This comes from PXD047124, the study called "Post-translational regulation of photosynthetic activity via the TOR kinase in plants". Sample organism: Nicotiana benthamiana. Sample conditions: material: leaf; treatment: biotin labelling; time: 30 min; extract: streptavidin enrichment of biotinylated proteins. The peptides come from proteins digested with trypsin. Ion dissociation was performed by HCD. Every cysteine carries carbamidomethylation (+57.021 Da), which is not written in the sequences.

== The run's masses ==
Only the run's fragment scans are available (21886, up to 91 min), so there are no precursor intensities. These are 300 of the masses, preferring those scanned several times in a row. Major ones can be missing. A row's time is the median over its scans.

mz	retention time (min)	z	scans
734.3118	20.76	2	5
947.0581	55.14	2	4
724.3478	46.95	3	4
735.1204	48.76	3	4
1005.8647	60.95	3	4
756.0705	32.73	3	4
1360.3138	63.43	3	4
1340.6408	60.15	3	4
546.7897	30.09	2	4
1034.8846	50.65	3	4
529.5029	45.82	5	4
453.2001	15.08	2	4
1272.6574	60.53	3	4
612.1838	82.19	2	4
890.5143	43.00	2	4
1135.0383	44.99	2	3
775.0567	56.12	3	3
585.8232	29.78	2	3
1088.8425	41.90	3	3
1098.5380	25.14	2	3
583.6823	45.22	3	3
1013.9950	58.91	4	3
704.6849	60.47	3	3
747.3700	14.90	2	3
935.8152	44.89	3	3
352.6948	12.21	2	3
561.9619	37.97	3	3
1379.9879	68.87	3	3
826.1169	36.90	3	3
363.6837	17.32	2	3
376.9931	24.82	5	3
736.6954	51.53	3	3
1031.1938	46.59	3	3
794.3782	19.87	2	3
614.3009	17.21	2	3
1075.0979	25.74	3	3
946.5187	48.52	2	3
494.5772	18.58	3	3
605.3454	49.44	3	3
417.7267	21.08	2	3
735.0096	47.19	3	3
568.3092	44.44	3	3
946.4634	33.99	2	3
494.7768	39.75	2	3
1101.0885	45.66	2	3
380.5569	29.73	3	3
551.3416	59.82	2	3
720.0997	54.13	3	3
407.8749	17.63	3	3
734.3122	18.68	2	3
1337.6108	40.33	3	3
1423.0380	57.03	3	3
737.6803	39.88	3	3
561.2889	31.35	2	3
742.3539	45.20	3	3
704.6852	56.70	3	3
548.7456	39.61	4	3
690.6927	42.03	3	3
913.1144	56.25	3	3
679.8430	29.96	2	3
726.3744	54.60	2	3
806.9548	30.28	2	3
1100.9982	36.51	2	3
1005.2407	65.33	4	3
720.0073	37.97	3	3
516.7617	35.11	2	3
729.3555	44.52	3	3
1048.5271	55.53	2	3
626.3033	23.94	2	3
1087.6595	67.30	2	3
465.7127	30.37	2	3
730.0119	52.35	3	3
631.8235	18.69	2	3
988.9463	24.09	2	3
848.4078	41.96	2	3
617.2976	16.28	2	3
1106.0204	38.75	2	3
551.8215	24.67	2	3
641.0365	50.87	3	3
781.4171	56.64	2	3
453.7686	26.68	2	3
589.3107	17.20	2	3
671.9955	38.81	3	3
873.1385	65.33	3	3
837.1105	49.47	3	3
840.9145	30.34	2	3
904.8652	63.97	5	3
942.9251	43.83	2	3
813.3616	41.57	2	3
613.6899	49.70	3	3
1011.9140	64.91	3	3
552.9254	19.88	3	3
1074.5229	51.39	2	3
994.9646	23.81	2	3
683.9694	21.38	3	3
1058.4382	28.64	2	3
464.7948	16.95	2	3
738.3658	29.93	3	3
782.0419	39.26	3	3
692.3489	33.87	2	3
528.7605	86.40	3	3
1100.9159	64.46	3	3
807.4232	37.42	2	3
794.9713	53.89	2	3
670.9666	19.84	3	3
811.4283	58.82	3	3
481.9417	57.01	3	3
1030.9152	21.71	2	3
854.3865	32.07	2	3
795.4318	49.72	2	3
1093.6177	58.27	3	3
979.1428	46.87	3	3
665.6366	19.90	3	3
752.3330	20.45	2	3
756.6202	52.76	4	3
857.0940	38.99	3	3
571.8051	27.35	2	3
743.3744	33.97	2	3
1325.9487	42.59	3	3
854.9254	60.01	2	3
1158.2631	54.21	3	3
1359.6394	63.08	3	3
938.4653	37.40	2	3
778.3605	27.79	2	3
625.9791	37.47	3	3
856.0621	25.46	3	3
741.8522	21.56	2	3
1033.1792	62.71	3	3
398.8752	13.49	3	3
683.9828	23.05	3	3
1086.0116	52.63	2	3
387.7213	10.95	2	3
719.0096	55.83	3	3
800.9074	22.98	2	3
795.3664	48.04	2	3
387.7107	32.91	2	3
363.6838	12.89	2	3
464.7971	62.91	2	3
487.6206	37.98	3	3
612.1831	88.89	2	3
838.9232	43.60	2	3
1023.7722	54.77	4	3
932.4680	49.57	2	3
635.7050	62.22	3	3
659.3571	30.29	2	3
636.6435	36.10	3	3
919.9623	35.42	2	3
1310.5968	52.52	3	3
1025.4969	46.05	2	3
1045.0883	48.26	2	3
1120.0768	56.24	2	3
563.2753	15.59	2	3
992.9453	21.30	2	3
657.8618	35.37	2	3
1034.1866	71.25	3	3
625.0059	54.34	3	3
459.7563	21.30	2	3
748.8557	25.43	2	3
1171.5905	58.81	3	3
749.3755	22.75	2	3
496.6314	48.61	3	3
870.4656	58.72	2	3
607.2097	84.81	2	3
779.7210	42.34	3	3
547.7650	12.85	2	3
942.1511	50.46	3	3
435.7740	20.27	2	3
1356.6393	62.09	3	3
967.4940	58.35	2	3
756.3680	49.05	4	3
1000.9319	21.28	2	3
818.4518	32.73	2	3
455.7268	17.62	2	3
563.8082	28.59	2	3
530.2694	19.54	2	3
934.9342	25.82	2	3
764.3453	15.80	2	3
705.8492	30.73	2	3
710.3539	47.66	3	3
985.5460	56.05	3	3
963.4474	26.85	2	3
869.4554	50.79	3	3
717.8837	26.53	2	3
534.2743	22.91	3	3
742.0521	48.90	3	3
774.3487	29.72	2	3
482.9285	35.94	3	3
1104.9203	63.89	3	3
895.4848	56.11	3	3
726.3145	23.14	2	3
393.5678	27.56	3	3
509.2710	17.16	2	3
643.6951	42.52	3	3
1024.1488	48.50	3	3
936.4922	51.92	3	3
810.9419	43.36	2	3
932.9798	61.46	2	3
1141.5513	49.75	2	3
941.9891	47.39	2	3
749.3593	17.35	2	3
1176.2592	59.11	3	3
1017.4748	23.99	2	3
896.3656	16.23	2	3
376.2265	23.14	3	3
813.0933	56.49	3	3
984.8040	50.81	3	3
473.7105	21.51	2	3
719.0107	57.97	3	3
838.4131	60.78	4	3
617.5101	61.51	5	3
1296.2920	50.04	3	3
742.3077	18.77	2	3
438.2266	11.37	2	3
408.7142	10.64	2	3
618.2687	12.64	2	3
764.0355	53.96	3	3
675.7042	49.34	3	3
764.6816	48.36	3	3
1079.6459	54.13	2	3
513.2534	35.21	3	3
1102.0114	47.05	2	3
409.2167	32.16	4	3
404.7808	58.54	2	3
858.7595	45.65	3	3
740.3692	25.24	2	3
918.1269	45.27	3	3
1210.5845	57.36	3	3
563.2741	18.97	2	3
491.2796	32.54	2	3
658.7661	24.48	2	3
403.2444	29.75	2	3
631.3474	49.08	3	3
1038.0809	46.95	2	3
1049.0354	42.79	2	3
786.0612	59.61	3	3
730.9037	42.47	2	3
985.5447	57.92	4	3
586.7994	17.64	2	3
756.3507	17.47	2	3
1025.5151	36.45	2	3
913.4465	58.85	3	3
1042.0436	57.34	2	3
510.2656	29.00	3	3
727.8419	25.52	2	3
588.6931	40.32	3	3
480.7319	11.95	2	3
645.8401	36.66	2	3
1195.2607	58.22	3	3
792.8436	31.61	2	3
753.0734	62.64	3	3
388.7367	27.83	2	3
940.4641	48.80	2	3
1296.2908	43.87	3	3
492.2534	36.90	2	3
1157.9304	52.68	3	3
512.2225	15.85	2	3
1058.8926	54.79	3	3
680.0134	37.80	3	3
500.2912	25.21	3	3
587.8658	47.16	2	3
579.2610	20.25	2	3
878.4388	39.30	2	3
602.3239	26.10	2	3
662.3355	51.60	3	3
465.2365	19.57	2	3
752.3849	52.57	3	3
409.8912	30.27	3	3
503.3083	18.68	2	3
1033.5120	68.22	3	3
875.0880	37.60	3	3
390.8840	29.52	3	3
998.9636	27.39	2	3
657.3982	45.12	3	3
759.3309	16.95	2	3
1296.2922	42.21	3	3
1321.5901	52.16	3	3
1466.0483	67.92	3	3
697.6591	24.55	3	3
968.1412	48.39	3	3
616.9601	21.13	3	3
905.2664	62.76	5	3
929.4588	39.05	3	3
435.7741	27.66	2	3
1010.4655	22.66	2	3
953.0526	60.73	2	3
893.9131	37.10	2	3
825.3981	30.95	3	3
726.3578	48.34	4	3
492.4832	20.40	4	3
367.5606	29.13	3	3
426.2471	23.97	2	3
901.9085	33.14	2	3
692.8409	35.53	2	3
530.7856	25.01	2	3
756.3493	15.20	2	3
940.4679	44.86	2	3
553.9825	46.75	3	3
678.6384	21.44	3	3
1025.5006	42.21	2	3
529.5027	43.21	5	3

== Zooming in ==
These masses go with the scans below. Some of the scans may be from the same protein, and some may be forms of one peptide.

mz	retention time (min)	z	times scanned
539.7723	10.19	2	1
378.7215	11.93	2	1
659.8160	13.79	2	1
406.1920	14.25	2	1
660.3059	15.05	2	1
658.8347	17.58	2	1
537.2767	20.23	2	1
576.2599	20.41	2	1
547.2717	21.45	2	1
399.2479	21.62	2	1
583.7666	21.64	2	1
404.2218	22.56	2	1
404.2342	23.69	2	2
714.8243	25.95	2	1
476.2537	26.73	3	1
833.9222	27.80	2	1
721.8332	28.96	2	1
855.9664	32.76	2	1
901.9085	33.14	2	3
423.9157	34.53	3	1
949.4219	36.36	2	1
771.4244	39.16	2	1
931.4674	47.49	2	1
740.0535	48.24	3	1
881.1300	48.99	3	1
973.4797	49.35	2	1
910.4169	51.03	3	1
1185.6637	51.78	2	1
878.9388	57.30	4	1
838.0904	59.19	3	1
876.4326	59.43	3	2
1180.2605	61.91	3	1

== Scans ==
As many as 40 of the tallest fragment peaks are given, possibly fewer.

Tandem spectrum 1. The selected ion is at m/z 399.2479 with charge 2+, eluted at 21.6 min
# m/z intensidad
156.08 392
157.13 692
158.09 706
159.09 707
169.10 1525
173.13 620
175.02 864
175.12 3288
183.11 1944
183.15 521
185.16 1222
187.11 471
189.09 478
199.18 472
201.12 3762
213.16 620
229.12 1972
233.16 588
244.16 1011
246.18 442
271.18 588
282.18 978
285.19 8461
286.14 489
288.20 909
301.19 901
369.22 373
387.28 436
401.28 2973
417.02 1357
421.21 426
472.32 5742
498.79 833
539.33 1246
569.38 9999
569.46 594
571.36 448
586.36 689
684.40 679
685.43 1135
Best hit: IDPALLR
Match confidence: 65%
Could also be: LDPALLR 30%
Fragment matches (first sequence):
| m/z | ion |
|---|---|
| 175.12 | y1 |
| 288.20 | y2 |
| 401.28 | y3 |
| 472.32 | y4 |
| 569.38 | y5 |
| 285.19 | y5^2 |
| 684.40 | y6 |
| 229.12 | b2 |
| 158.09 | y1-NH3 |
| 271.18 | y2-NH3 |
| 201.12 | a2 |
| 169.10 | internal PA |
| 282.18 | internal PAL |

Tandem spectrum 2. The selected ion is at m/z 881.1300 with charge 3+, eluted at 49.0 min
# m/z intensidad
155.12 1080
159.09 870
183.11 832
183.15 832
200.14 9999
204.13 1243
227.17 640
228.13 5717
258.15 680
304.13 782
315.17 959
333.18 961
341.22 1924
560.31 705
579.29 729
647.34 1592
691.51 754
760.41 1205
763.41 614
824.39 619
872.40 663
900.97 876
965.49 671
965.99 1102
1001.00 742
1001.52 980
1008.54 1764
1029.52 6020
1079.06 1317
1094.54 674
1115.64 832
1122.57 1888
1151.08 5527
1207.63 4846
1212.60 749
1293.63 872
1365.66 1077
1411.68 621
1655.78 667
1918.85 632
Best hit: NILGSVGAEADDDRIELLLSQVEGK
Match confidence: 99%
Fragment matches:
| m/z | ion |
|---|---|
| 204.13 | y2 |
| 333.18 | y3 |
| 560.31 | y5 |
| 647.34 | y6 |
| 760.41 | y7 |
| 1115.64 | y10 |
| 900.97 | y16^2 |
| 965.49 | y17^2 |
| 1001.00 | y18^2 |
| 1029.52 | y19^2 |
| 1079.06 | y20^2 |
| 1122.57 | y21^2 |
| 1151.08 | y22^2 |
| 1207.63 | y23^2 |
| 228.13 | b2 |
| 341.22 | b3 |
| 1655.78 | b16 |
| 315.17 | y3-H2O |
| 200.14 | a2 |
| 227.17 | internal IL |
| 258.15 | internal LGS |
| 965.99 | y17^2 iso1 |

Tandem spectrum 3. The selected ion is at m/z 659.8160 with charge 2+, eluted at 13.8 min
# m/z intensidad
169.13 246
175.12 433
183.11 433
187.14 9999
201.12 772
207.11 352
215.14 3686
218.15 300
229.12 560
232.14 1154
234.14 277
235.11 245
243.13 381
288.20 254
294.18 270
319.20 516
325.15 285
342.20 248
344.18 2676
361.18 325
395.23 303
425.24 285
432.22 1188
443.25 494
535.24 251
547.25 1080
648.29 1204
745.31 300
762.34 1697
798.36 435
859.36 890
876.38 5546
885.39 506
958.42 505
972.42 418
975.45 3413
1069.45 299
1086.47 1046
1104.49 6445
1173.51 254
Best hit: TIEVNNTDAEGR
Match confidence: 99%
Fragment matches:
| m/z | ion |
|---|---|
| 175.12 | y1 |
| 232.14 | y2 |
| 361.18 | y3 |
| 432.22 | y4 |
| 547.25 | y5 |
| 648.29 | y6 |
| 762.34 | y7 |
| 876.38 | y8 |
| 975.45 | y9 |
| 1104.49 | y10 |
| 215.14 | b2 |
| 344.18 | b3 |
| 443.25 | b4 |
| 745.31 | y7-NH3 |
| 859.36 | y8-NH3 |
| 958.42 | y9-NH3 |
| 1086.47 | y10-H2O |
| 425.24 | b4-H2O |
| 187.14 | a2 |
| 201.12 | internal EV-CO |
| 229.12 | internal EV |
| 243.13 | internal IE |
| 342.20 | internal IEV |
Probable second peptide in the scan: FSNSSSSNEFSK [z=2] - y2 234.14, b2 235.11, y7 798.36, y8 885.39, y9 972.42, y11 1173.51

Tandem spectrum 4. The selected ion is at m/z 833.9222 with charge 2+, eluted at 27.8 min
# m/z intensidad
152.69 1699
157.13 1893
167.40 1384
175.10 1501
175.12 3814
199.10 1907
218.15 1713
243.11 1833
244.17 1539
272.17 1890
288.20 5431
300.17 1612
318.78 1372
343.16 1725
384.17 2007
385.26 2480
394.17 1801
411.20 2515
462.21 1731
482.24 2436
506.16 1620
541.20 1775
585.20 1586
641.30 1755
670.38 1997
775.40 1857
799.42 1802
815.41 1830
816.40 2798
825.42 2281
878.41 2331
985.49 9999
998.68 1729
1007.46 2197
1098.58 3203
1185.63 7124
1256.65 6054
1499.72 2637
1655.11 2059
Best hit: APNQASLGEEGIDLPR
Match confidence: 99%
Fragment matches:
| m/z | ion |
|---|---|
| 175.12 | y1 |
| 272.17 | y2 |
| 385.26 | y3 |
| 670.38 | y6 |
| 799.42 | y7 |
| 985.49 | y9 |
| 1098.58 | y10 |
| 1185.63 | y11 |
| 1256.65 | y12 |
| 411.20 | b4 |
| 482.24 | b5 |
| 394.17 | b4-NH3 |
| 825.42 | precursor-NH3^2 |
| 243.11 | internal NQ |

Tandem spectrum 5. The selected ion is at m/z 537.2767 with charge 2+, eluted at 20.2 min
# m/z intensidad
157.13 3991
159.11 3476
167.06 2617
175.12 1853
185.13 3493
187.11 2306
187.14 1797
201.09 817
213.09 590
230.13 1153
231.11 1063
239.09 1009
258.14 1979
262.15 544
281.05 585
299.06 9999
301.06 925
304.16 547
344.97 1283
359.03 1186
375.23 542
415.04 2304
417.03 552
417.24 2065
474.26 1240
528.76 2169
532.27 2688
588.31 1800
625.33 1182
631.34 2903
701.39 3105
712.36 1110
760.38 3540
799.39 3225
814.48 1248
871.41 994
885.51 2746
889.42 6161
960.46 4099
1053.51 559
Best hit: LAEEVDLER
Match confidence: 99%
Fragment matches:
| m/z | ion |
|---|---|
| 175.12 | y1 |
| 304.16 | y2 |
| 417.24 | y3 |
| 532.27 | y4 |
| 631.34 | y5 |
| 760.38 | y6 |
| 889.42 | y7 |
| 960.46 | y8 |
| 185.13 | b2 |
| 871.41 | y7-H2O |
| 157.13 | a2 |
| 528.76 | precursor-NH3^2 |
| 201.09 | internal AE |
Probable second peptide in the scan: SVAIINPTTR [z=2] - b2 187.11, b3 258.14, y4 474.26, y5 588.31, y6 701.39, y7 814.48, y8 885.51

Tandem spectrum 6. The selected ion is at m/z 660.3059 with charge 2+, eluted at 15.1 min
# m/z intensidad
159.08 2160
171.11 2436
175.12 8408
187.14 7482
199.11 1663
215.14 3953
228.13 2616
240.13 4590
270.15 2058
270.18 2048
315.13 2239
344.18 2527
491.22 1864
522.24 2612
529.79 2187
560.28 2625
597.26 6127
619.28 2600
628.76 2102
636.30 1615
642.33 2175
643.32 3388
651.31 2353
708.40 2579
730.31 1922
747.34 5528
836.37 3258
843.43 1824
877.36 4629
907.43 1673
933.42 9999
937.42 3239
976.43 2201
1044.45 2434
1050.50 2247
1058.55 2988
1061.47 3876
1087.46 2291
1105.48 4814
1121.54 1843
Best hit: ASVQWQQNSDR selected as M+1
Match confidence: 90%
Fragment matches:
| m/z | ion |
|---|---|
| 175.12 | y1 |
| 491.22 | y4 |
| 619.28 | y5 |
| 747.34 | y6 |
| 933.42 | y7 |
| 1061.47 | y8 |
| 159.08 | b2 |
| 730.31 | y6-NH3 |
| 1044.45 | y8-NH3 |
| 522.24 | y8-H2O^2 |
| 240.13 | b3-H2O |

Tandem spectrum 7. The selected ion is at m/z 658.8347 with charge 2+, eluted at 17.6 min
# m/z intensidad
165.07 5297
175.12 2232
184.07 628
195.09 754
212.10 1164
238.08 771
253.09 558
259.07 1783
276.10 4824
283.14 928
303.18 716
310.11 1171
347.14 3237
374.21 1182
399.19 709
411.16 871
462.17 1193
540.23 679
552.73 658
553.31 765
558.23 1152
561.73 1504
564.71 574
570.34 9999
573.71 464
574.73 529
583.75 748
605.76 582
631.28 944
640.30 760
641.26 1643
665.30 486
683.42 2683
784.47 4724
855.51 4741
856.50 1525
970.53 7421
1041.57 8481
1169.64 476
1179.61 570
Best hit: M[Oxidation]QADATLPVAQR
Match confidence: 99%
Fragment matches:
| m/z | ion |
|---|---|
| 175.12 | y1 |
| 303.18 | y2 |
| 374.21 | y3 |
| 570.34 | y5 |
| 683.42 | y6 |
| 784.47 | y7 |
| 855.51 | y8 |
| 970.53 | y9 |
| 1041.57 | y10 |
| 276.10 | b2 |
| 347.14 | b3 |
| 462.17 | b4 |
| 553.31 | y5-NH3 |
| 212.10 | b2-CH4SO |
| 259.07 | b2-NH3 |
| 283.14 | b3-CH4SO |

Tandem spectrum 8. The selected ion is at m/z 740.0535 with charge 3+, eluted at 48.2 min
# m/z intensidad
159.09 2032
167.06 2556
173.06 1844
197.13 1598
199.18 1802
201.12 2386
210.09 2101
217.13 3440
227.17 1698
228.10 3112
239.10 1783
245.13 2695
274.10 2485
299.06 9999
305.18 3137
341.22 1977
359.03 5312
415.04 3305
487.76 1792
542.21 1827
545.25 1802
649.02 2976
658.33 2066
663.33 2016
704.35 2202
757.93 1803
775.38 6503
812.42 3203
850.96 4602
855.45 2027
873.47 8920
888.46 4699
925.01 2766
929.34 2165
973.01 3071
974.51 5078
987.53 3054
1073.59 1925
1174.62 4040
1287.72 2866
Best hit: not identified

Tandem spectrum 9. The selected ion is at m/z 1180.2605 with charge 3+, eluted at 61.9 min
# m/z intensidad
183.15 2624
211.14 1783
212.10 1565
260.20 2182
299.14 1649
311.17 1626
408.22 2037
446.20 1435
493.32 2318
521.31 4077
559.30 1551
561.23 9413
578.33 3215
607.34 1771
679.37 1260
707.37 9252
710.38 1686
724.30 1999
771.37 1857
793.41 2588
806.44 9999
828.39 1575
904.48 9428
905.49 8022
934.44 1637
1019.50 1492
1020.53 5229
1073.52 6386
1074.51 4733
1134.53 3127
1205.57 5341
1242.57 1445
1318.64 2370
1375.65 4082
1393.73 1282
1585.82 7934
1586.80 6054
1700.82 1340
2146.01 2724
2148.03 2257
Best hit: [Delta:H(2)C(2)]-VAGGPLGEVVDPLYPGGSFDPLGLADDPEAFAELK
Match confidence: 90%
Fragment matches:
| m/z | ion |
|---|---|
| 260.20 | y2 |
| 607.34 | y5 |
| 904.48 | y8 |
| 1019.50 | y9 |
| 1134.53 | y10 |
| 1205.57 | y11 |
| 1318.64 | y12 |
| 1375.65 | y13 |
| 1585.82 | y15 |
| 793.41 | y15^2 |
| 1700.82 | y16 |
| 2146.01 | y21 |
| 1073.52 | y21^2 |
| 311.17 | b4 |
| 408.22 | b5 |
| 521.31 | b6 |
| 578.33 | b7 |
| 707.37 | b8 |
| 806.44 | b9 |
| 905.49 | b10 |
| 1020.53 | b11 |
| 1393.73 | b14 |
| 1586.80 | b17-H2O |
| 493.32 | a6 |
| 679.37 | a8 |
| 183.15 | internal PL-CO |
| 211.14 | internal PL |
| 212.10 | internal GGP |
| 299.14 | internal PGGS |
| 446.20 | internal PGGSF |
| 561.23 | internal PGGSFD |

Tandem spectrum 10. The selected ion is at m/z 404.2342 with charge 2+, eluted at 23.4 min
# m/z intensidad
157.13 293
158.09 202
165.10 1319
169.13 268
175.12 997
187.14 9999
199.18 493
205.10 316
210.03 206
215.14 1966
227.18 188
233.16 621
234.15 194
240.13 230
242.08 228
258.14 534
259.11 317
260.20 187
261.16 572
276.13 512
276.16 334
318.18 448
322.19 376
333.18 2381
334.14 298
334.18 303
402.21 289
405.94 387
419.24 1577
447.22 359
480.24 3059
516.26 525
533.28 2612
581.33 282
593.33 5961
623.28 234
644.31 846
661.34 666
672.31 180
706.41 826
Best hit: TLLFGEK
Match confidence: 99%
Fragment matches:
| m/z | ion |
|---|---|
| 276.16 | y2 |
| 333.18 | y3 |
| 480.24 | y4 |
| 593.33 | y5 |
| 706.41 | y6 |
| 215.14 | b2 |
| 258.14 | y2-H2O |
| 187.14 | a2 |
| 199.18 | internal LL-CO |
| 205.10 | internal FG |
| 227.18 | internal LL |
| 233.16 | internal LF-CO |
| 261.16 | internal LF |
| 318.18 | internal LFG |
| 334.14 | internal FGE |
| 447.22 | internal LFGE |

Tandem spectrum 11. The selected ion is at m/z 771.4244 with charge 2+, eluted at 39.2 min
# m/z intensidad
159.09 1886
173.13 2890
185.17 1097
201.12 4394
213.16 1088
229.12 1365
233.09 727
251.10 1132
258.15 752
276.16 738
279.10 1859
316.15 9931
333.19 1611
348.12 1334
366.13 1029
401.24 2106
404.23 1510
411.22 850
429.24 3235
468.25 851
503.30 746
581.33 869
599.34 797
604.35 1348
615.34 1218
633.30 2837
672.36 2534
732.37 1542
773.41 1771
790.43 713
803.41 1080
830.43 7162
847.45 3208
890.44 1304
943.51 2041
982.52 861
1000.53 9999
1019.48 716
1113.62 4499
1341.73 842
Best hit: SLDILGLGTGPEIEK
Match confidence: 99%
Fragment matches:
| m/z | ion |
|---|---|
| 276.16 | y2 |
| 615.34 | y5 |
| 672.36 | y6 |
| 773.41 | y7 |
| 830.43 | y8 |
| 943.51 | y9 |
| 1000.53 | y10 |
| 1113.62 | y11 |
| 1341.73 | y13 |
| 201.12 | b2 |
| 316.15 | b3 |
| 429.24 | b4 |
| 599.34 | b6 |
| 258.15 | y2-H2O |
| 982.52 | y10-H2O |
| 411.22 | b4-H2O |
| 581.33 | b6-H2O |
| 173.13 | a2 |
| 401.24 | a4 |
| 229.12 | internal LD |

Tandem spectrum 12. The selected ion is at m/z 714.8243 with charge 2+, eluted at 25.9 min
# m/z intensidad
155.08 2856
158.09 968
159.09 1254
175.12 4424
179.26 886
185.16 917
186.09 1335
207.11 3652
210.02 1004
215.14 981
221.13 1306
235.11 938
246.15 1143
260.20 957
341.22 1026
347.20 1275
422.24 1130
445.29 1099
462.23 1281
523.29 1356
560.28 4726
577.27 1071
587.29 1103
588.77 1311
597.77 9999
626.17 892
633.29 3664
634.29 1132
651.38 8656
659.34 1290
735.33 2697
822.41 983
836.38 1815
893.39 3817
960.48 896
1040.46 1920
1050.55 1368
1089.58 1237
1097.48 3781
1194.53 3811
Best hit: SFPGFGTTGDDTAR
Match confidence: 99%
Fragment matches:
| m/z | ion |
|---|---|
| 175.12 | y1 |
| 246.15 | y2 |
| 347.20 | y3 |
| 462.23 | y4 |
| 577.27 | y5 |
| 634.29 | y6 |
| 735.33 | y7 |
| 836.38 | y8 |
| 893.39 | y9 |
| 1040.46 | y10 |
| 1097.48 | y11 |
| 1194.53 | y12 |
| 597.77 | y12^2 |
| 235.11 | b2 |
| 158.09 | y1-NH3 |
| 588.77 | y12-H2O^2 |
| 207.11 | a2 |
| 155.08 | internal PG |

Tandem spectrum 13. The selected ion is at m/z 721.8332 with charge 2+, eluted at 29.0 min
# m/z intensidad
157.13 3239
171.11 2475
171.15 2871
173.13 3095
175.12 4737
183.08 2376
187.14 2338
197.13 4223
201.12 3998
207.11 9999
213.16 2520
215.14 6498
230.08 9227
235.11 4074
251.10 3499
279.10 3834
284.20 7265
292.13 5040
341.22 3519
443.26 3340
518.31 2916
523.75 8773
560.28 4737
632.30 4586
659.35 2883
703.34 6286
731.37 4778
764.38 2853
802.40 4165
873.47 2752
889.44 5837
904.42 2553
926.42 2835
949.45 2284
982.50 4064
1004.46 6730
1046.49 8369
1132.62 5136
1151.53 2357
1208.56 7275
Best hit: SFGFDSAVEEAQR
Match confidence: 99%
Fragment matches:
| m/z | ion |
|---|---|
| 175.12 | y1 |
| 632.30 | y5 |
| 731.37 | y6 |
| 802.40 | y7 |
| 889.44 | y8 |
| 1004.46 | y9 |
| 1151.53 | y10 |
| 1208.56 | y11 |
| 235.11 | b2 |
| 292.13 | b3 |
| 207.11 | a2 |

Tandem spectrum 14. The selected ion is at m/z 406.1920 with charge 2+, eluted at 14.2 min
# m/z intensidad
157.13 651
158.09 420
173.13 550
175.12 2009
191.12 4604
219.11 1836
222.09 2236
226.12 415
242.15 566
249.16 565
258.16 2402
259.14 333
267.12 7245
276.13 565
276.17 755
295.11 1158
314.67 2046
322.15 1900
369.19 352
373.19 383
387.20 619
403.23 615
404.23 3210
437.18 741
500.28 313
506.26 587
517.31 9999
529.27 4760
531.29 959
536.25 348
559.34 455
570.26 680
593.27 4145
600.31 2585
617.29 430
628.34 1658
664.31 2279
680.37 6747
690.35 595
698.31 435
Best hit: FAGVDM[Oxidation]R
Match confidence: 99%
Fragment matches:
| m/z | ion |
|---|---|
| 175.12 | y1 |
| 322.15 | y2 |
| 437.18 | y3 |
| 536.25 | y4 |
| 593.27 | y5 |
| 664.31 | y6 |
| 219.11 | b2 |
| 276.13 | b3 |
| 158.09 | y1-NH3 |
| 258.16 | y2-CH4SO |
| 373.19 | y3-CH4SO |
| 529.27 | y5-CH4SO |
| 600.31 | y6-CH4SO |
| 191.12 | a2 |

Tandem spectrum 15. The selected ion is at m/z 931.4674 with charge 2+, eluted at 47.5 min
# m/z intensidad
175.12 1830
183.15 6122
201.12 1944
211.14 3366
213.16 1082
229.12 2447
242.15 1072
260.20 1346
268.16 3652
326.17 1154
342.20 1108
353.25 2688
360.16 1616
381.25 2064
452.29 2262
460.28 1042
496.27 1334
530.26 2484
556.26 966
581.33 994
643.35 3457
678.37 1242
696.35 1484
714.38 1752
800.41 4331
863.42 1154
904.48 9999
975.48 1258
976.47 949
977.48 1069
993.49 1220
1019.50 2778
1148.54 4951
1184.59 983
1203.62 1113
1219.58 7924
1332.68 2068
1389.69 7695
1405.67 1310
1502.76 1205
Best hit: FDPLGLAEDPEAFAELK
Match confidence: 99%
Fragment matches:
| m/z | ion |
|---|---|
| 260.20 | y2 |
| 460.28 | y4 |
| 678.37 | y6 |
| 904.48 | y8 |
| 1019.50 | y9 |
| 1148.54 | y10 |
| 1219.58 | y11 |
| 1332.68 | y12 |
| 1389.69 | y13 |
| 1502.76 | y14 |
| 800.41 | y15^2 |
| 360.16 | b3 |
| 530.26 | b5 |
| 643.35 | b6 |
| 714.38 | b7 |
| 183.15 | internal PL-CO |
| 211.14 | internal PL |
| 242.15 | internal GLA |
| 268.16 | internal PLG |
| 326.17 | internal DPL |
| 381.25 | internal PLGL |
| 452.29 | internal PLGLA |

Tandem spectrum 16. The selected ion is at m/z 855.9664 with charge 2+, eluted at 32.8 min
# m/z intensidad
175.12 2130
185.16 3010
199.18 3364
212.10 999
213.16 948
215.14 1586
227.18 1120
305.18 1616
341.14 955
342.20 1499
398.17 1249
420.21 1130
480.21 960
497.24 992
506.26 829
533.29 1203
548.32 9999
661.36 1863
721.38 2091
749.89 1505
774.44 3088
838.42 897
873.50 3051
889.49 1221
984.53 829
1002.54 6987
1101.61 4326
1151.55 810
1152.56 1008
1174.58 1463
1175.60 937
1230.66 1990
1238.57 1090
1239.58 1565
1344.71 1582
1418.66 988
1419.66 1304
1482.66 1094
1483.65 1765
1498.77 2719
Best hit: VIGPNEVEVIQLDGTK
Match confidence: 99%
Fragment matches:
| m/z | ion |
|---|---|
| 305.18 | y3 |
| 420.21 | y4 |
| 533.29 | y5 |
| 661.36 | y6 |
| 774.44 | y7 |
| 873.50 | y8 |
| 1002.54 | y9 |
| 1101.61 | y10 |
| 1230.66 | y11 |
| 1344.71 | y12 |
| 721.38 | y13^2 |
| 1498.77 | y14 |
| 749.89 | y14^2 |
| 213.16 | b2 |
| 838.42 | b8 |
| 984.53 | y9-H2O |
| 185.16 | a2 |
| 212.10 | internal PN |
| 341.14 | internal PNE |
| 342.20 | internal EVI |
| 398.17 | internal GPNE |

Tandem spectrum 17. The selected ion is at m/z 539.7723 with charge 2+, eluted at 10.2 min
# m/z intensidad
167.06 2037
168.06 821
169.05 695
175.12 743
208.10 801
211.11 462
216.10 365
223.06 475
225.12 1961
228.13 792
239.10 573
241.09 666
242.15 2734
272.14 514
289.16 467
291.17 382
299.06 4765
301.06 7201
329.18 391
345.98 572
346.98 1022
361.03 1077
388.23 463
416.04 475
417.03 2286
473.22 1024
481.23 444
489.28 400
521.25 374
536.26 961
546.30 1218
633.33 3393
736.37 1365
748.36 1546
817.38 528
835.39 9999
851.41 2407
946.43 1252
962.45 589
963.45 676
Best hit: VQDTVSASGSK
Match confidence: 99%
Fragment matches:
| m/z | ion |
|---|---|
| 291.17 | y3 |
| 225.12 | y5^2 |
| 536.26 | y6 |
| 851.41 | y9 |
| 228.13 | b2 |
| 962.45 | y10-NH3 |
| 481.23 | y10-H2O^2 |
| 211.11 | b2-NH3 |
| 963.45 | y10-NH3 iso1 |

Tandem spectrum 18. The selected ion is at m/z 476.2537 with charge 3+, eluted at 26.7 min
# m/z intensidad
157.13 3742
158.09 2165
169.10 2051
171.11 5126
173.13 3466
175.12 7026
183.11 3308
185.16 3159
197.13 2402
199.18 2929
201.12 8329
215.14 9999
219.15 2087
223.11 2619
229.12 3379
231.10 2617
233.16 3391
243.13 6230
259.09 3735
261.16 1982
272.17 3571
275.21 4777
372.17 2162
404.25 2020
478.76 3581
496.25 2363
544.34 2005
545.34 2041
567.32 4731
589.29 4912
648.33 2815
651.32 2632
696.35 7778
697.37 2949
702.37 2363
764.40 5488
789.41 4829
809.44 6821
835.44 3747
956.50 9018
Best hit: LEEVFLEYEKK
Match confidence: 99%
Fragment matches:
| m/z | ion |
|---|---|
| 275.21 | y2 |
| 404.25 | y3 |
| 567.32 | y4 |
| 696.35 | y5 |
| 809.44 | y6 |
| 956.50 | y7 |
| 478.76 | y7^2 |
| 243.13 | b2 |
| 372.17 | b3 |
| 648.33 | y10-H2O^2 |
| 215.14 | a2 |

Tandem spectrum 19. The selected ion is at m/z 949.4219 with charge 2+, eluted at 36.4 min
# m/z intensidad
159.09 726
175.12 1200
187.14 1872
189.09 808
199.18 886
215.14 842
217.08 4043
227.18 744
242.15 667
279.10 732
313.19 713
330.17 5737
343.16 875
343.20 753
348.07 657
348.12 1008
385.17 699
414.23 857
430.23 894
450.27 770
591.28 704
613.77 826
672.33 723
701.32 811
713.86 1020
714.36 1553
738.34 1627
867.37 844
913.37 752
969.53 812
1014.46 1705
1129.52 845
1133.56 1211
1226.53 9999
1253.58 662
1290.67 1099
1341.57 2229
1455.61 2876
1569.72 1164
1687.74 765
Best hit: SELLNDPDFEFTDEAR
Match confidence: 99%
Fragment matches:
| m/z | ion |
|---|---|
| 175.12 | y1 |
| 591.28 | y5 |
| 738.34 | y6 |
| 867.37 | y7 |
| 1014.46 | y8 |
| 1226.53 | y10 |
| 613.77 | y10^2 |
| 1341.57 | y11 |
| 1455.61 | y12 |
| 217.08 | b2 |
| 330.17 | b3 |
| 672.33 | b6 |
| 189.09 | a2 |
| 199.18 | internal LL-CO |
| 227.18 | internal LL |
| 343.16 | internal LND |

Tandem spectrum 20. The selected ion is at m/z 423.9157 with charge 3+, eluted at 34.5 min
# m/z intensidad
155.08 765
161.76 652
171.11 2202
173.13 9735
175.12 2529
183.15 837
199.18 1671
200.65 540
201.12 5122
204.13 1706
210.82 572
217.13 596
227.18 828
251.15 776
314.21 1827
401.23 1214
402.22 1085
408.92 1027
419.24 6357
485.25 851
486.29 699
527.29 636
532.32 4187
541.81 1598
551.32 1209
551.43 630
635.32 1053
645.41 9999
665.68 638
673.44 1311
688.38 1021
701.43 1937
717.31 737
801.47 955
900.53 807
Best hit: AVQAVLHSFLGK
Match confidence: 99%
Fragment matches:
| m/z | ion |
|---|---|
| 204.13 | y2 |
| 551.32 | y5 |
| 688.38 | y6 |
| 801.47 | y7 |
| 401.23 | y7^2 |
| 900.53 | y8 |
| 486.29 | y9^2 |
| 171.11 | b2 |
| 541.81 | y10-NH3^2 |

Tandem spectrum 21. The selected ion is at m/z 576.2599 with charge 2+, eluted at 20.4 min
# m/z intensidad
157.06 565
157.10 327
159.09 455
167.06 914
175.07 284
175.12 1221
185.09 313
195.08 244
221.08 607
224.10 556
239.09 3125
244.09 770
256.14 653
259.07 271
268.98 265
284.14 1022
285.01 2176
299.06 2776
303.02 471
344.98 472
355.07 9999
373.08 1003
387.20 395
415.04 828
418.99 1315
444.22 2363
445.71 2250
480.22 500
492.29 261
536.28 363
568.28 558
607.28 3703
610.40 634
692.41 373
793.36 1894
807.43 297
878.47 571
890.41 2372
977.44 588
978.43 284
Best hit: SSSPWYGPDR
Match confidence: 99%
Fragment matches:
| m/z | ion |
|---|---|
| 175.12 | y1 |
| 387.20 | y3 |
| 444.22 | y4 |
| 607.28 | y5 |
| 793.36 | y6 |
| 890.41 | y7 |
| 445.71 | y7^2 |
| 977.44 | y8 |
| 175.07 | b2 |
| 480.22 | y8-H2O^2 |
| 157.06 | b2-H2O |
| 244.09 | b3-H2O |
| 159.09 | imm(W) |

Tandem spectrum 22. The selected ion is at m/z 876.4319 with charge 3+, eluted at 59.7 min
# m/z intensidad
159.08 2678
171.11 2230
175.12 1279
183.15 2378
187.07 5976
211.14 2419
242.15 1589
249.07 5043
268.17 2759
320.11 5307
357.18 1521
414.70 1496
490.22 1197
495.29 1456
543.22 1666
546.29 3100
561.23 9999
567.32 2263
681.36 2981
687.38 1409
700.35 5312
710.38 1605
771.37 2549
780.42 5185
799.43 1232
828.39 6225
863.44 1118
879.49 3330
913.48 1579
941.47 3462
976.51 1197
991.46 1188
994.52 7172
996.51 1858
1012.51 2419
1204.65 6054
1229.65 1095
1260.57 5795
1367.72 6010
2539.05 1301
Best hit: VAGGPLGEVVDPLYPGGSFDPLGLADD
Match confidence: 90%
Fragment matches:
| m/z | ion |
|---|---|
| 249.07 | y2 |
| 320.11 | y3 |
| 490.22 | y5 |
| 700.35 | y7 |
| 1260.57 | y13 |
| 171.11 | b2 |
| 495.29 | b6 |
| 681.36 | b8 |
| 780.42 | b9 |
| 879.49 | b10 |
| 994.52 | b11 |
| 1204.65 | b13 |
| 1367.72 | b14 |
| 976.51 | b11-H2O |
| 159.08 | internal GE-CO |
| 183.15 | internal PL-CO |
| 187.07 | internal GE |
| 211.14 | internal PL |
| 242.15 | internal GLA |
| 268.17 | internal GPL |
| 357.18 | internal GLAD |
| 561.23 | internal PGGSFD |
| 567.32 | internal PLGLAD |

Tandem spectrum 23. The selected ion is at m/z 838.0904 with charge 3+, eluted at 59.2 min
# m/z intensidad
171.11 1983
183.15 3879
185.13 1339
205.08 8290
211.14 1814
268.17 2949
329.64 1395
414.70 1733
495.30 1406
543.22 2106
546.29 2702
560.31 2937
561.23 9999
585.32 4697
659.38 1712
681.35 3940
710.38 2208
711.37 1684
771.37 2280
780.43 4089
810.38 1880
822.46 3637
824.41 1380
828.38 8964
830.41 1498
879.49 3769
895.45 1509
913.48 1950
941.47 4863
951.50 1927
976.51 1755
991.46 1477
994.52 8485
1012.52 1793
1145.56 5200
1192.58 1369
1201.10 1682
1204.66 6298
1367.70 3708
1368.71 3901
Relative to scan 22, this peptide measures about 115.02 Da lighter. The peaks in common include scan 22's b2, b6, b8, b9, b10, b11, b13 and b14. Moved by the same mass: scan 22's y3 to 205.08 (y2 here), y7 to 585.32 (y6 here), y13 to 1145.56 (y12 here).
Best hit: VAGGPLGEVVDPLYPGGSFDPLGLAD
Match confidence: 90%
Fragment matches:
| m/z | ion |
|---|---|
| 205.08 | y2 |
| 585.32 | y6 |
| 991.46 | y10 |
| 1145.56 | y12 |
| 171.11 | b2 |
| 495.30 | b6 |
| 681.35 | b8 |
| 780.43 | b9 |
| 879.49 | b10 |
| 994.52 | b11 |
| 1204.66 | b13 |
| 1367.70 | b14 |
| 976.51 | b11-H2O |
| 183.15 | internal PL-CO |
| 185.13 | internal LA |
| 211.14 | internal PL |
| 268.17 | internal GPL |
| 561.23 | internal PGGSFD |
| 1368.71 | b14 iso1 |

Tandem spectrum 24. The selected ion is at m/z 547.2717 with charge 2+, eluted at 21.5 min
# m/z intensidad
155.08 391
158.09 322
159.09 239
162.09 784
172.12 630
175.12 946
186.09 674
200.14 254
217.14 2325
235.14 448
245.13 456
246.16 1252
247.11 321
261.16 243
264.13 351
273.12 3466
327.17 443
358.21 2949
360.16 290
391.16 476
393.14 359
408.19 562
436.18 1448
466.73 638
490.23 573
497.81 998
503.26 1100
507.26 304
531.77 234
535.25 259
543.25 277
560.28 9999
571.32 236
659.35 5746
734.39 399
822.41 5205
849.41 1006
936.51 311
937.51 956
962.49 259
Best hit: MLDYNVPGGK
Match confidence: 99%
Fragment matches:
| m/z | ion |
|---|---|
| 261.16 | y3 |
| 358.21 | y4 |
| 571.32 | y6 |
| 734.39 | y7 |
| 849.41 | y8 |
| 962.49 | y9 |
| 245.13 | b2 |
| 360.16 | b3 |
| 217.14 | a2 |

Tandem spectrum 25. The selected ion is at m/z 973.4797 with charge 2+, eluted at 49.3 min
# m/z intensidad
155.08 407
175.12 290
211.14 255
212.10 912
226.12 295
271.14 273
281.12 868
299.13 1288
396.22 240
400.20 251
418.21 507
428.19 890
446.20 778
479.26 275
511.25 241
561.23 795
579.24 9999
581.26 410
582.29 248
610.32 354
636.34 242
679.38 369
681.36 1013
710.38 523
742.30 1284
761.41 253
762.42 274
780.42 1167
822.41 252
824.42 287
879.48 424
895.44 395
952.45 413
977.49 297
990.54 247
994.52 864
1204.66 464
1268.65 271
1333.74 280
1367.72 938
Relative to scan 23, this peptide measures about 566.30 Da lighter. The peaks in common include that scan's b8, b9, b10, b11, b13 and b14. Moved by the same mass: scan 23's y12 to 579.24 (y6 here).
Best hit: VAGGPLGEVVDPLYPGGSFD
Match confidence: 90%
Fragment matches:
| m/z | ion |
|---|---|
| 579.24 | y6 |
| 742.30 | y7 |
| 952.45 | y9 |
| 681.36 | b8 |
| 780.42 | b9 |
| 879.48 | b10 |
| 994.52 | b11 |
| 1204.66 | b13 |
| 1367.72 | b14 |
| 561.23 | y6-H2O |
| 762.42 | b9-H2O |
| 155.08 | internal GP |
| 211.14 | internal PL |
| 212.10 | internal GGP |
| 299.13 | internal PGGS |
| 446.20 | internal PGGSF |

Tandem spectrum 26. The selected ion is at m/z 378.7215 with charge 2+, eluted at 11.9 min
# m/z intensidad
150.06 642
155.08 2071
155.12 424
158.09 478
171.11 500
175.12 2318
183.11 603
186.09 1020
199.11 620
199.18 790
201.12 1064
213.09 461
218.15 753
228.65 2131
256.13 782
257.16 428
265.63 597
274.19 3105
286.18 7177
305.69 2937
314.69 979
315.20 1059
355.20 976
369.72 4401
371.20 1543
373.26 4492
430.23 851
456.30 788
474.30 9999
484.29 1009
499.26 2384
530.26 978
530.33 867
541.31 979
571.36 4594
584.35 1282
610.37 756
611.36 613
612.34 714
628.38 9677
Best hit: GAGPTVVR
Match confidence: 99%
Fragment matches:
| m/z | ion |
|---|---|
| 175.12 | y1 |
| 274.19 | y2 |
| 373.26 | y3 |
| 474.30 | y4 |
| 571.36 | y5 |
| 286.18 | y5^2 |
| 628.38 | y6 |
| 314.69 | y6^2 |
| 186.09 | b3 |
| 257.16 | y2-NH3 |
| 456.30 | y4-H2O |
| 228.65 | y4-H2O^2 |
| 610.37 | y6-H2O |
| 611.36 | y6-NH3 |
| 305.69 | y6-H2O^2 |
| 158.09 | a3 |
| 369.72 | precursor-H2O^2 |
| 155.08 | internal GP |
| 171.11 | internal PT-CO |
| 183.11 | internal TV-H2O |
| 199.11 | internal PT |
| 201.12 | internal TV |
| 256.13 | internal GPT |

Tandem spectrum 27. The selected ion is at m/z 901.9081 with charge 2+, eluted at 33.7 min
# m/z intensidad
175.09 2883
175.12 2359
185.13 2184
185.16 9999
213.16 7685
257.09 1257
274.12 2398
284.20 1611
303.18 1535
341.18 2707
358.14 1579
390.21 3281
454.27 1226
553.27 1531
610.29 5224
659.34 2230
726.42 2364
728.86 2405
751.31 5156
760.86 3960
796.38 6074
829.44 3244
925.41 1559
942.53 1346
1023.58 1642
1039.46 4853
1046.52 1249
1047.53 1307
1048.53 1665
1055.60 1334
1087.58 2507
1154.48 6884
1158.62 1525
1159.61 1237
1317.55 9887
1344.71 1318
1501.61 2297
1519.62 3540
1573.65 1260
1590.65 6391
Best hit: LVSWYDNEWGYSNR[Methyl]
Match confidence: 50%
Could also be: anything else 50%
Fragment matches:
| m/z | ion |
|---|---|
| 303.18 | y2 |
| 390.21 | y3 |
| 553.27 | y4 |
| 610.29 | y5 |
| 796.38 | y6 |
| 925.41 | y7 |
| 1039.46 | y8 |
| 1154.48 | y9 |
| 1317.55 | y10 |
| 1590.65 | y12 |
| 213.16 | b2 |
| 1573.65 | y12-NH3 |
| 185.16 | a2 |
| 274.12 | internal SW |

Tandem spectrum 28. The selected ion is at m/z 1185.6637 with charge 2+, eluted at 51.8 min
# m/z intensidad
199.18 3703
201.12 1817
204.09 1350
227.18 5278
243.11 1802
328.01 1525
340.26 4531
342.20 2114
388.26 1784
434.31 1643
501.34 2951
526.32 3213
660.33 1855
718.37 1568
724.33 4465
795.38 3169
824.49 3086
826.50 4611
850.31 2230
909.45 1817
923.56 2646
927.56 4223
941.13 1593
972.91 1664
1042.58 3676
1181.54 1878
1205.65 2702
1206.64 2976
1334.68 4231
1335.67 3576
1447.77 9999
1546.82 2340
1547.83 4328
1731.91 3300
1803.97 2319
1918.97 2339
Best hit: ILLLDAGQVLEYDTPEVLLQK
Match confidence: 99%
Fragment matches:
| m/z | ion |
|---|---|
| 388.26 | y3 |
| 501.34 | y4 |
| 826.50 | y7 |
| 927.56 | y8 |
| 1042.58 | y9 |
| 1205.65 | y10 |
| 1334.68 | y11 |
| 1447.77 | y12 |
| 1546.82 | y13 |
| 1731.91 | y15 |
| 227.18 | b2 |
| 340.26 | b3 |
| 824.49 | b8 |
| 923.56 | b9 |
| 199.18 | a2 |
| 342.20 | internal LLD |
| 1547.83 | y13 iso1 |

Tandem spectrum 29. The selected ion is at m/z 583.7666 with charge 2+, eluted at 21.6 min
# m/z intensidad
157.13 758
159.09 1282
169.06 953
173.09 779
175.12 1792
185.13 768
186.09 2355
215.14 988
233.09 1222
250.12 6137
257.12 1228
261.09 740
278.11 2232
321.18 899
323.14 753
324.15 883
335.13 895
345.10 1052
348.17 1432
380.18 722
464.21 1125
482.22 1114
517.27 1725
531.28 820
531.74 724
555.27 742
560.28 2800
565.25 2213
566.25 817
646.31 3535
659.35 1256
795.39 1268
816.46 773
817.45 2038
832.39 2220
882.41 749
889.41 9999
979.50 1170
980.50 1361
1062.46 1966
Best hit: NYGWEVNER
Match confidence: 99%
Fragment matches:
| m/z | ion |
|---|---|
| 175.12 | y1 |
| 517.27 | y4 |
| 646.31 | y5 |
| 832.39 | y6 |
| 889.41 | y7 |
| 278.11 | b2 |
| 335.13 | b3 |
| 261.09 | b2-NH3 |
| 250.12 | a2 |
| 159.09 | imm(W) |

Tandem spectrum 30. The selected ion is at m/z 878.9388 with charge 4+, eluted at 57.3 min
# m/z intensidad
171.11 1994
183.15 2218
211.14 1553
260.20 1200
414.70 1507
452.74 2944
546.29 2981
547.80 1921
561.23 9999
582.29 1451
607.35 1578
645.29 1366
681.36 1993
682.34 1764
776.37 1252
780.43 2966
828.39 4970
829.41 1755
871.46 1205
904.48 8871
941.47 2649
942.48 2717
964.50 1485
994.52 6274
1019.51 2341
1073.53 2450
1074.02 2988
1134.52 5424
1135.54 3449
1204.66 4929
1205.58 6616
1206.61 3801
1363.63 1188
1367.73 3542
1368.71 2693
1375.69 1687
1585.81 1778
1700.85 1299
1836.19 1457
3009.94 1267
Against scan 9, this peptide measures about 26.03 Da lighter. Shared peaks include scan 9's y5, y8, y9, y10, y11, y15, y16 and y21^2. Moved by the same mass: that scan's b11 to 994.52, b14 to 1367.73.
Best hit: VAGGPLGEVVDPLYPGGSFDPLGLADDPEAFAELK
Match confidence: 90%
Fragment matches:
| m/z | ion |
|---|---|
| 260.20 | y2 |
| 607.35 | y5 |
| 904.48 | y8 |
| 452.74 | y8^2 |
| 1019.51 | y9 |
| 1134.52 | y10 |
| 1205.58 | y11 |
| 1375.69 | y13 |
| 1585.81 | y15 |
| 1700.85 | y16 |
| 1073.53 | y21^2 |
| 171.11 | b2 |
| 681.36 | b8 |
| 780.43 | b9 |
| 994.52 | b11 |
| 1204.66 | b13 |
| 1367.73 | b14 |
| 183.15 | internal PL-CO |
| 211.14 | internal PL |

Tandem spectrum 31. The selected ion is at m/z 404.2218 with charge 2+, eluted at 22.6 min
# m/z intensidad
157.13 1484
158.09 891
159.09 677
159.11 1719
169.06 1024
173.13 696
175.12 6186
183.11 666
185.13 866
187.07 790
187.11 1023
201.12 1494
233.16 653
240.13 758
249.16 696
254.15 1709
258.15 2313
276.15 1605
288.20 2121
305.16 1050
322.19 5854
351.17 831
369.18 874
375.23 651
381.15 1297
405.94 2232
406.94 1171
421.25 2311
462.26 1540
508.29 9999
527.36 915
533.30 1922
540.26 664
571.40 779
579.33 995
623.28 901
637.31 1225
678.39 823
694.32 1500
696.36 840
Best hit: EGISVFR
Match confidence: 99%
Fragment matches:
| m/z | ion |
|---|---|
| 175.12 | y1 |
| 322.19 | y2 |
| 421.25 | y3 |
| 508.29 | y4 |
| 678.39 | y6 |
| 187.07 | b2 |
| 158.09 | y1-NH3 |
| 305.16 | y2-NH3 |
| 169.06 | b2-H2O |
| 369.18 | b4-H2O |
| 159.11 | internal SV-CO |
| 173.13 | internal IS-CO |
| 183.11 | internal IS-H2O |
| 187.11 | internal SV |
| 201.12 | internal IS |
| 240.13 | internal GIS-H2O |
| 258.15 | internal GIS |

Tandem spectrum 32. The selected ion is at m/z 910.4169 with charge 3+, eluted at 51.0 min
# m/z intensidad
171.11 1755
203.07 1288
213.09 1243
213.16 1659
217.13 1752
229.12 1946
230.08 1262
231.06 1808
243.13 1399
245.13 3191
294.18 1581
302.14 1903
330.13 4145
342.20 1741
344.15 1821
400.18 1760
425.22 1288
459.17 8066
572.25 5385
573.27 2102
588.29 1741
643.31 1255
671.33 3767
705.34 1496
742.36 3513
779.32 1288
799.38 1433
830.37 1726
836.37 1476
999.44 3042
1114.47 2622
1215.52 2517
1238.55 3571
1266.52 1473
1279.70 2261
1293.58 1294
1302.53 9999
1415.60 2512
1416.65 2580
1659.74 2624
Best hit: DDVELVAVNDPFISTDYM[Oxidation]TYMFK
Match confidence: 95%
Fragment matches:
| m/z | ion |
|---|---|
| 294.18 | y2 |
| 425.22 | y3 |
| 588.29 | y4 |
| 836.37 | y6 |
| 999.44 | y7 |
| 1114.47 | y8 |
| 1215.52 | y9 |
| 1302.53 | y10 |
| 1415.60 | y11 |
| 1659.74 | y13 |
| 830.37 | y13^2 |
| 231.06 | b2 |
| 330.13 | b3 |
| 459.17 | b4 |
| 572.25 | b5 |
| 671.33 | b6 |
| 742.36 | b7 |
| 1238.55 | y10-CH4SO |
| 203.07 | a2 |
| 302.14 | a3 |
| 171.11 | internal VA |
| 213.09 | internal DP |
| 213.16 | internal LV |
| 217.13 | internal PF-CO |
| 229.12 | internal VE |
| 230.08 | internal ND |
| 243.13 | internal EL |
| 245.13 | internal PF |
| 342.20 | internal VEL |
| 344.15 | internal DVE |
| 400.18 | internal AVND |

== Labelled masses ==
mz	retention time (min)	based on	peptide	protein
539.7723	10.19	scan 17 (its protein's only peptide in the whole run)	VQDTVSASGSK	Clathrin interactor EPSIN 1-like isoform X1 (A0A1U7WY67) (rests on one peptide)
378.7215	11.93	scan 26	GAGPTVVR	dtc1
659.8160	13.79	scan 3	TIEVNNTDAEGR	Leucine aminopeptidase 2, chloroplastic (A0A1U7Y8G1)
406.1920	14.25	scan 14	FAGVDM[Oxidation]R	40S ribosomal protein S16-like (A0A1U7XMM0)
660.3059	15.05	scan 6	ASVQWQQNSDR selected as M+1	-
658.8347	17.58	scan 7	M[Oxidation]QADATLPVAQR	a variant or close relative of dtc1
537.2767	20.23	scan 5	LAEEVDLER	Cell division cycle protein 48 homolog (A0A1U7XJW5)
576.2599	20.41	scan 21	SSSPWYGPDR	CAB21
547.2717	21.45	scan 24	MLDYNVPGGK	Farnesyl pyrophosphate synthase (A0A1S4BBL2)
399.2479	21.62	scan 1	IDPALLR (I or L uncertain)	Cell division cycle protein 48 homolog (A0A1U7XJW5)
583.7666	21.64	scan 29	NYGWEVNER	Glutathione reductase (A0A1U7X1E6)
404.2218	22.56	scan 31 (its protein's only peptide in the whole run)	EGISVFR	Uncharacterized protein isoform X1 (A0A1S4ASC0) (rests on one peptide)
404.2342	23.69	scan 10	TLLFGEK	GAPC
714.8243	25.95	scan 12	SFPGFGTTGDDTAR	Acidic endochitinase Q (P17514)
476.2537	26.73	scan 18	LEEVFLEYEKK	Farnesyl pyrophosphate synthase (A0A1S4BBL2)
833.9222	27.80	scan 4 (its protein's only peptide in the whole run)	APNQASLGEEGIDLPR	Probable inactive receptor kinase At2g26730 (A0A1U7VGR1) (rests on one peptide)
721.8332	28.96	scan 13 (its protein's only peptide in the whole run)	SFGFDSAVEEAQR	ATP-dependent 6-phosphofructokinase (A0A1U7VPW6) (rests on one peptide)
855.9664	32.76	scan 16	VIGPNEVEVIQLDGTK	Glutathione reductase (A0A1U7X1E6)
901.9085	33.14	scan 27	LVSWYDNEWGYSNR[Methyl] (uncertain)	a variant or close relative of GAPC, if the peptide is right
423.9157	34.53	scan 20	AVQAVLHSFLGK	Farnesyl pyrophosphate synthase (A0A1S4BBL2)
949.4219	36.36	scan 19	SELLNDPDFEFTDEAR	a variant or close relative of Farnesyl pyrophosphate synthase (A0A1S4BBL2)
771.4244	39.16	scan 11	SLDILGLGTGPEIEK	Leucine aminopeptidase 2, chloroplastic (A0A1U7Y8G1)
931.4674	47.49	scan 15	FDPLGLAEDPEAFAELK	CAB21 (or a close relative)
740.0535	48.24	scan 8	no label	-
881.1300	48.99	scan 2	NILGSVGAEADDDRIELLLSQVEGK	60S acidic ribosomal protein P2A-like (A0A1S3Y0Y1)
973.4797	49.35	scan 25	VAGGPLGEVVDPLYPGGSFD	CAB21 (or a close relative)
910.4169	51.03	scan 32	DDVELVAVNDPFISTDYM[Oxidation]TYMFK	GAPC
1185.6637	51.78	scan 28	ILLLDAGQVLEYDTPEVLLQK	ABC-type xenobiotic transporter (A0A1S4A2P0)
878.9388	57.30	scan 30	VAGGPLGEVVDPLYPGGSFDPLGLADDPEAFAELK	a variant or close relative of CAB21
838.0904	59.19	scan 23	VAGGPLGEVVDPLYPGGSFDPLGLAD	a variant or close relative of CAB21
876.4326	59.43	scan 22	VAGGPLGEVVDPLYPGGSFDPLGLADD	a variant or close relative of CAB21
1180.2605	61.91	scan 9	[Delta:H(2)C(2)]-VAGGPLGEVVDPLYPGGSFDPLGLADDPEAFAELK	a variant or close relative of CAB21

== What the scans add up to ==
- Scans 1 and 5: 2 peptides of Cell division cycle protein 48 homolog (LOC104234846, A0A1U7XJW5, Nicotiana sylvestris). These scans cover residues 394-402 and 633-639 of its 805 residues.
- Scans 3 and 11: 2 peptides of Leucine aminopeptidase 2, chloroplastic (LOC104241851, A0A1U7Y8G1, Nicotiana sylvestris). These scans cover residues 232-246 and 422-433 of its 576 residues.
- Scans 7 and 26: 2 peptides of Dicarboxylate/tricarboxylate carrier (dtc1, Q8SF04, Nicotiana tabacum) or of its close relatives.
- Scans 9, 15, 21, 22, 23, 25 and 30: 6 peptides of Chlorophyll a-b binding protein 21, chloroplastic (CAB21, P27493, Nicotiana tabacum) or of its close relatives.
- Scans 10 and 32: 2 peptides of Glyceraldehyde-3-phosphate dehydrogenase, cytosolic (GAPC, P09094, Nicotiana tabacum). These scans cover residues 15-37 and 57-63 of its 326 residues. Scan 27 may belong here too.
- Scans 16 and 29: 2 peptides of Glutathione reductase (LOC104234154, A0A1U7X1E6, Nicotiana sylvestris). These scans cover residues 115-123 and 164-179 of its 514 residues.
- Scans 18, 19, 20 and 24: 4 peptides of Farnesyl pyrophosphate synthase (LOC107806551, A0A1S4BBL2, Nicotiana tabacum) or of its close relatives.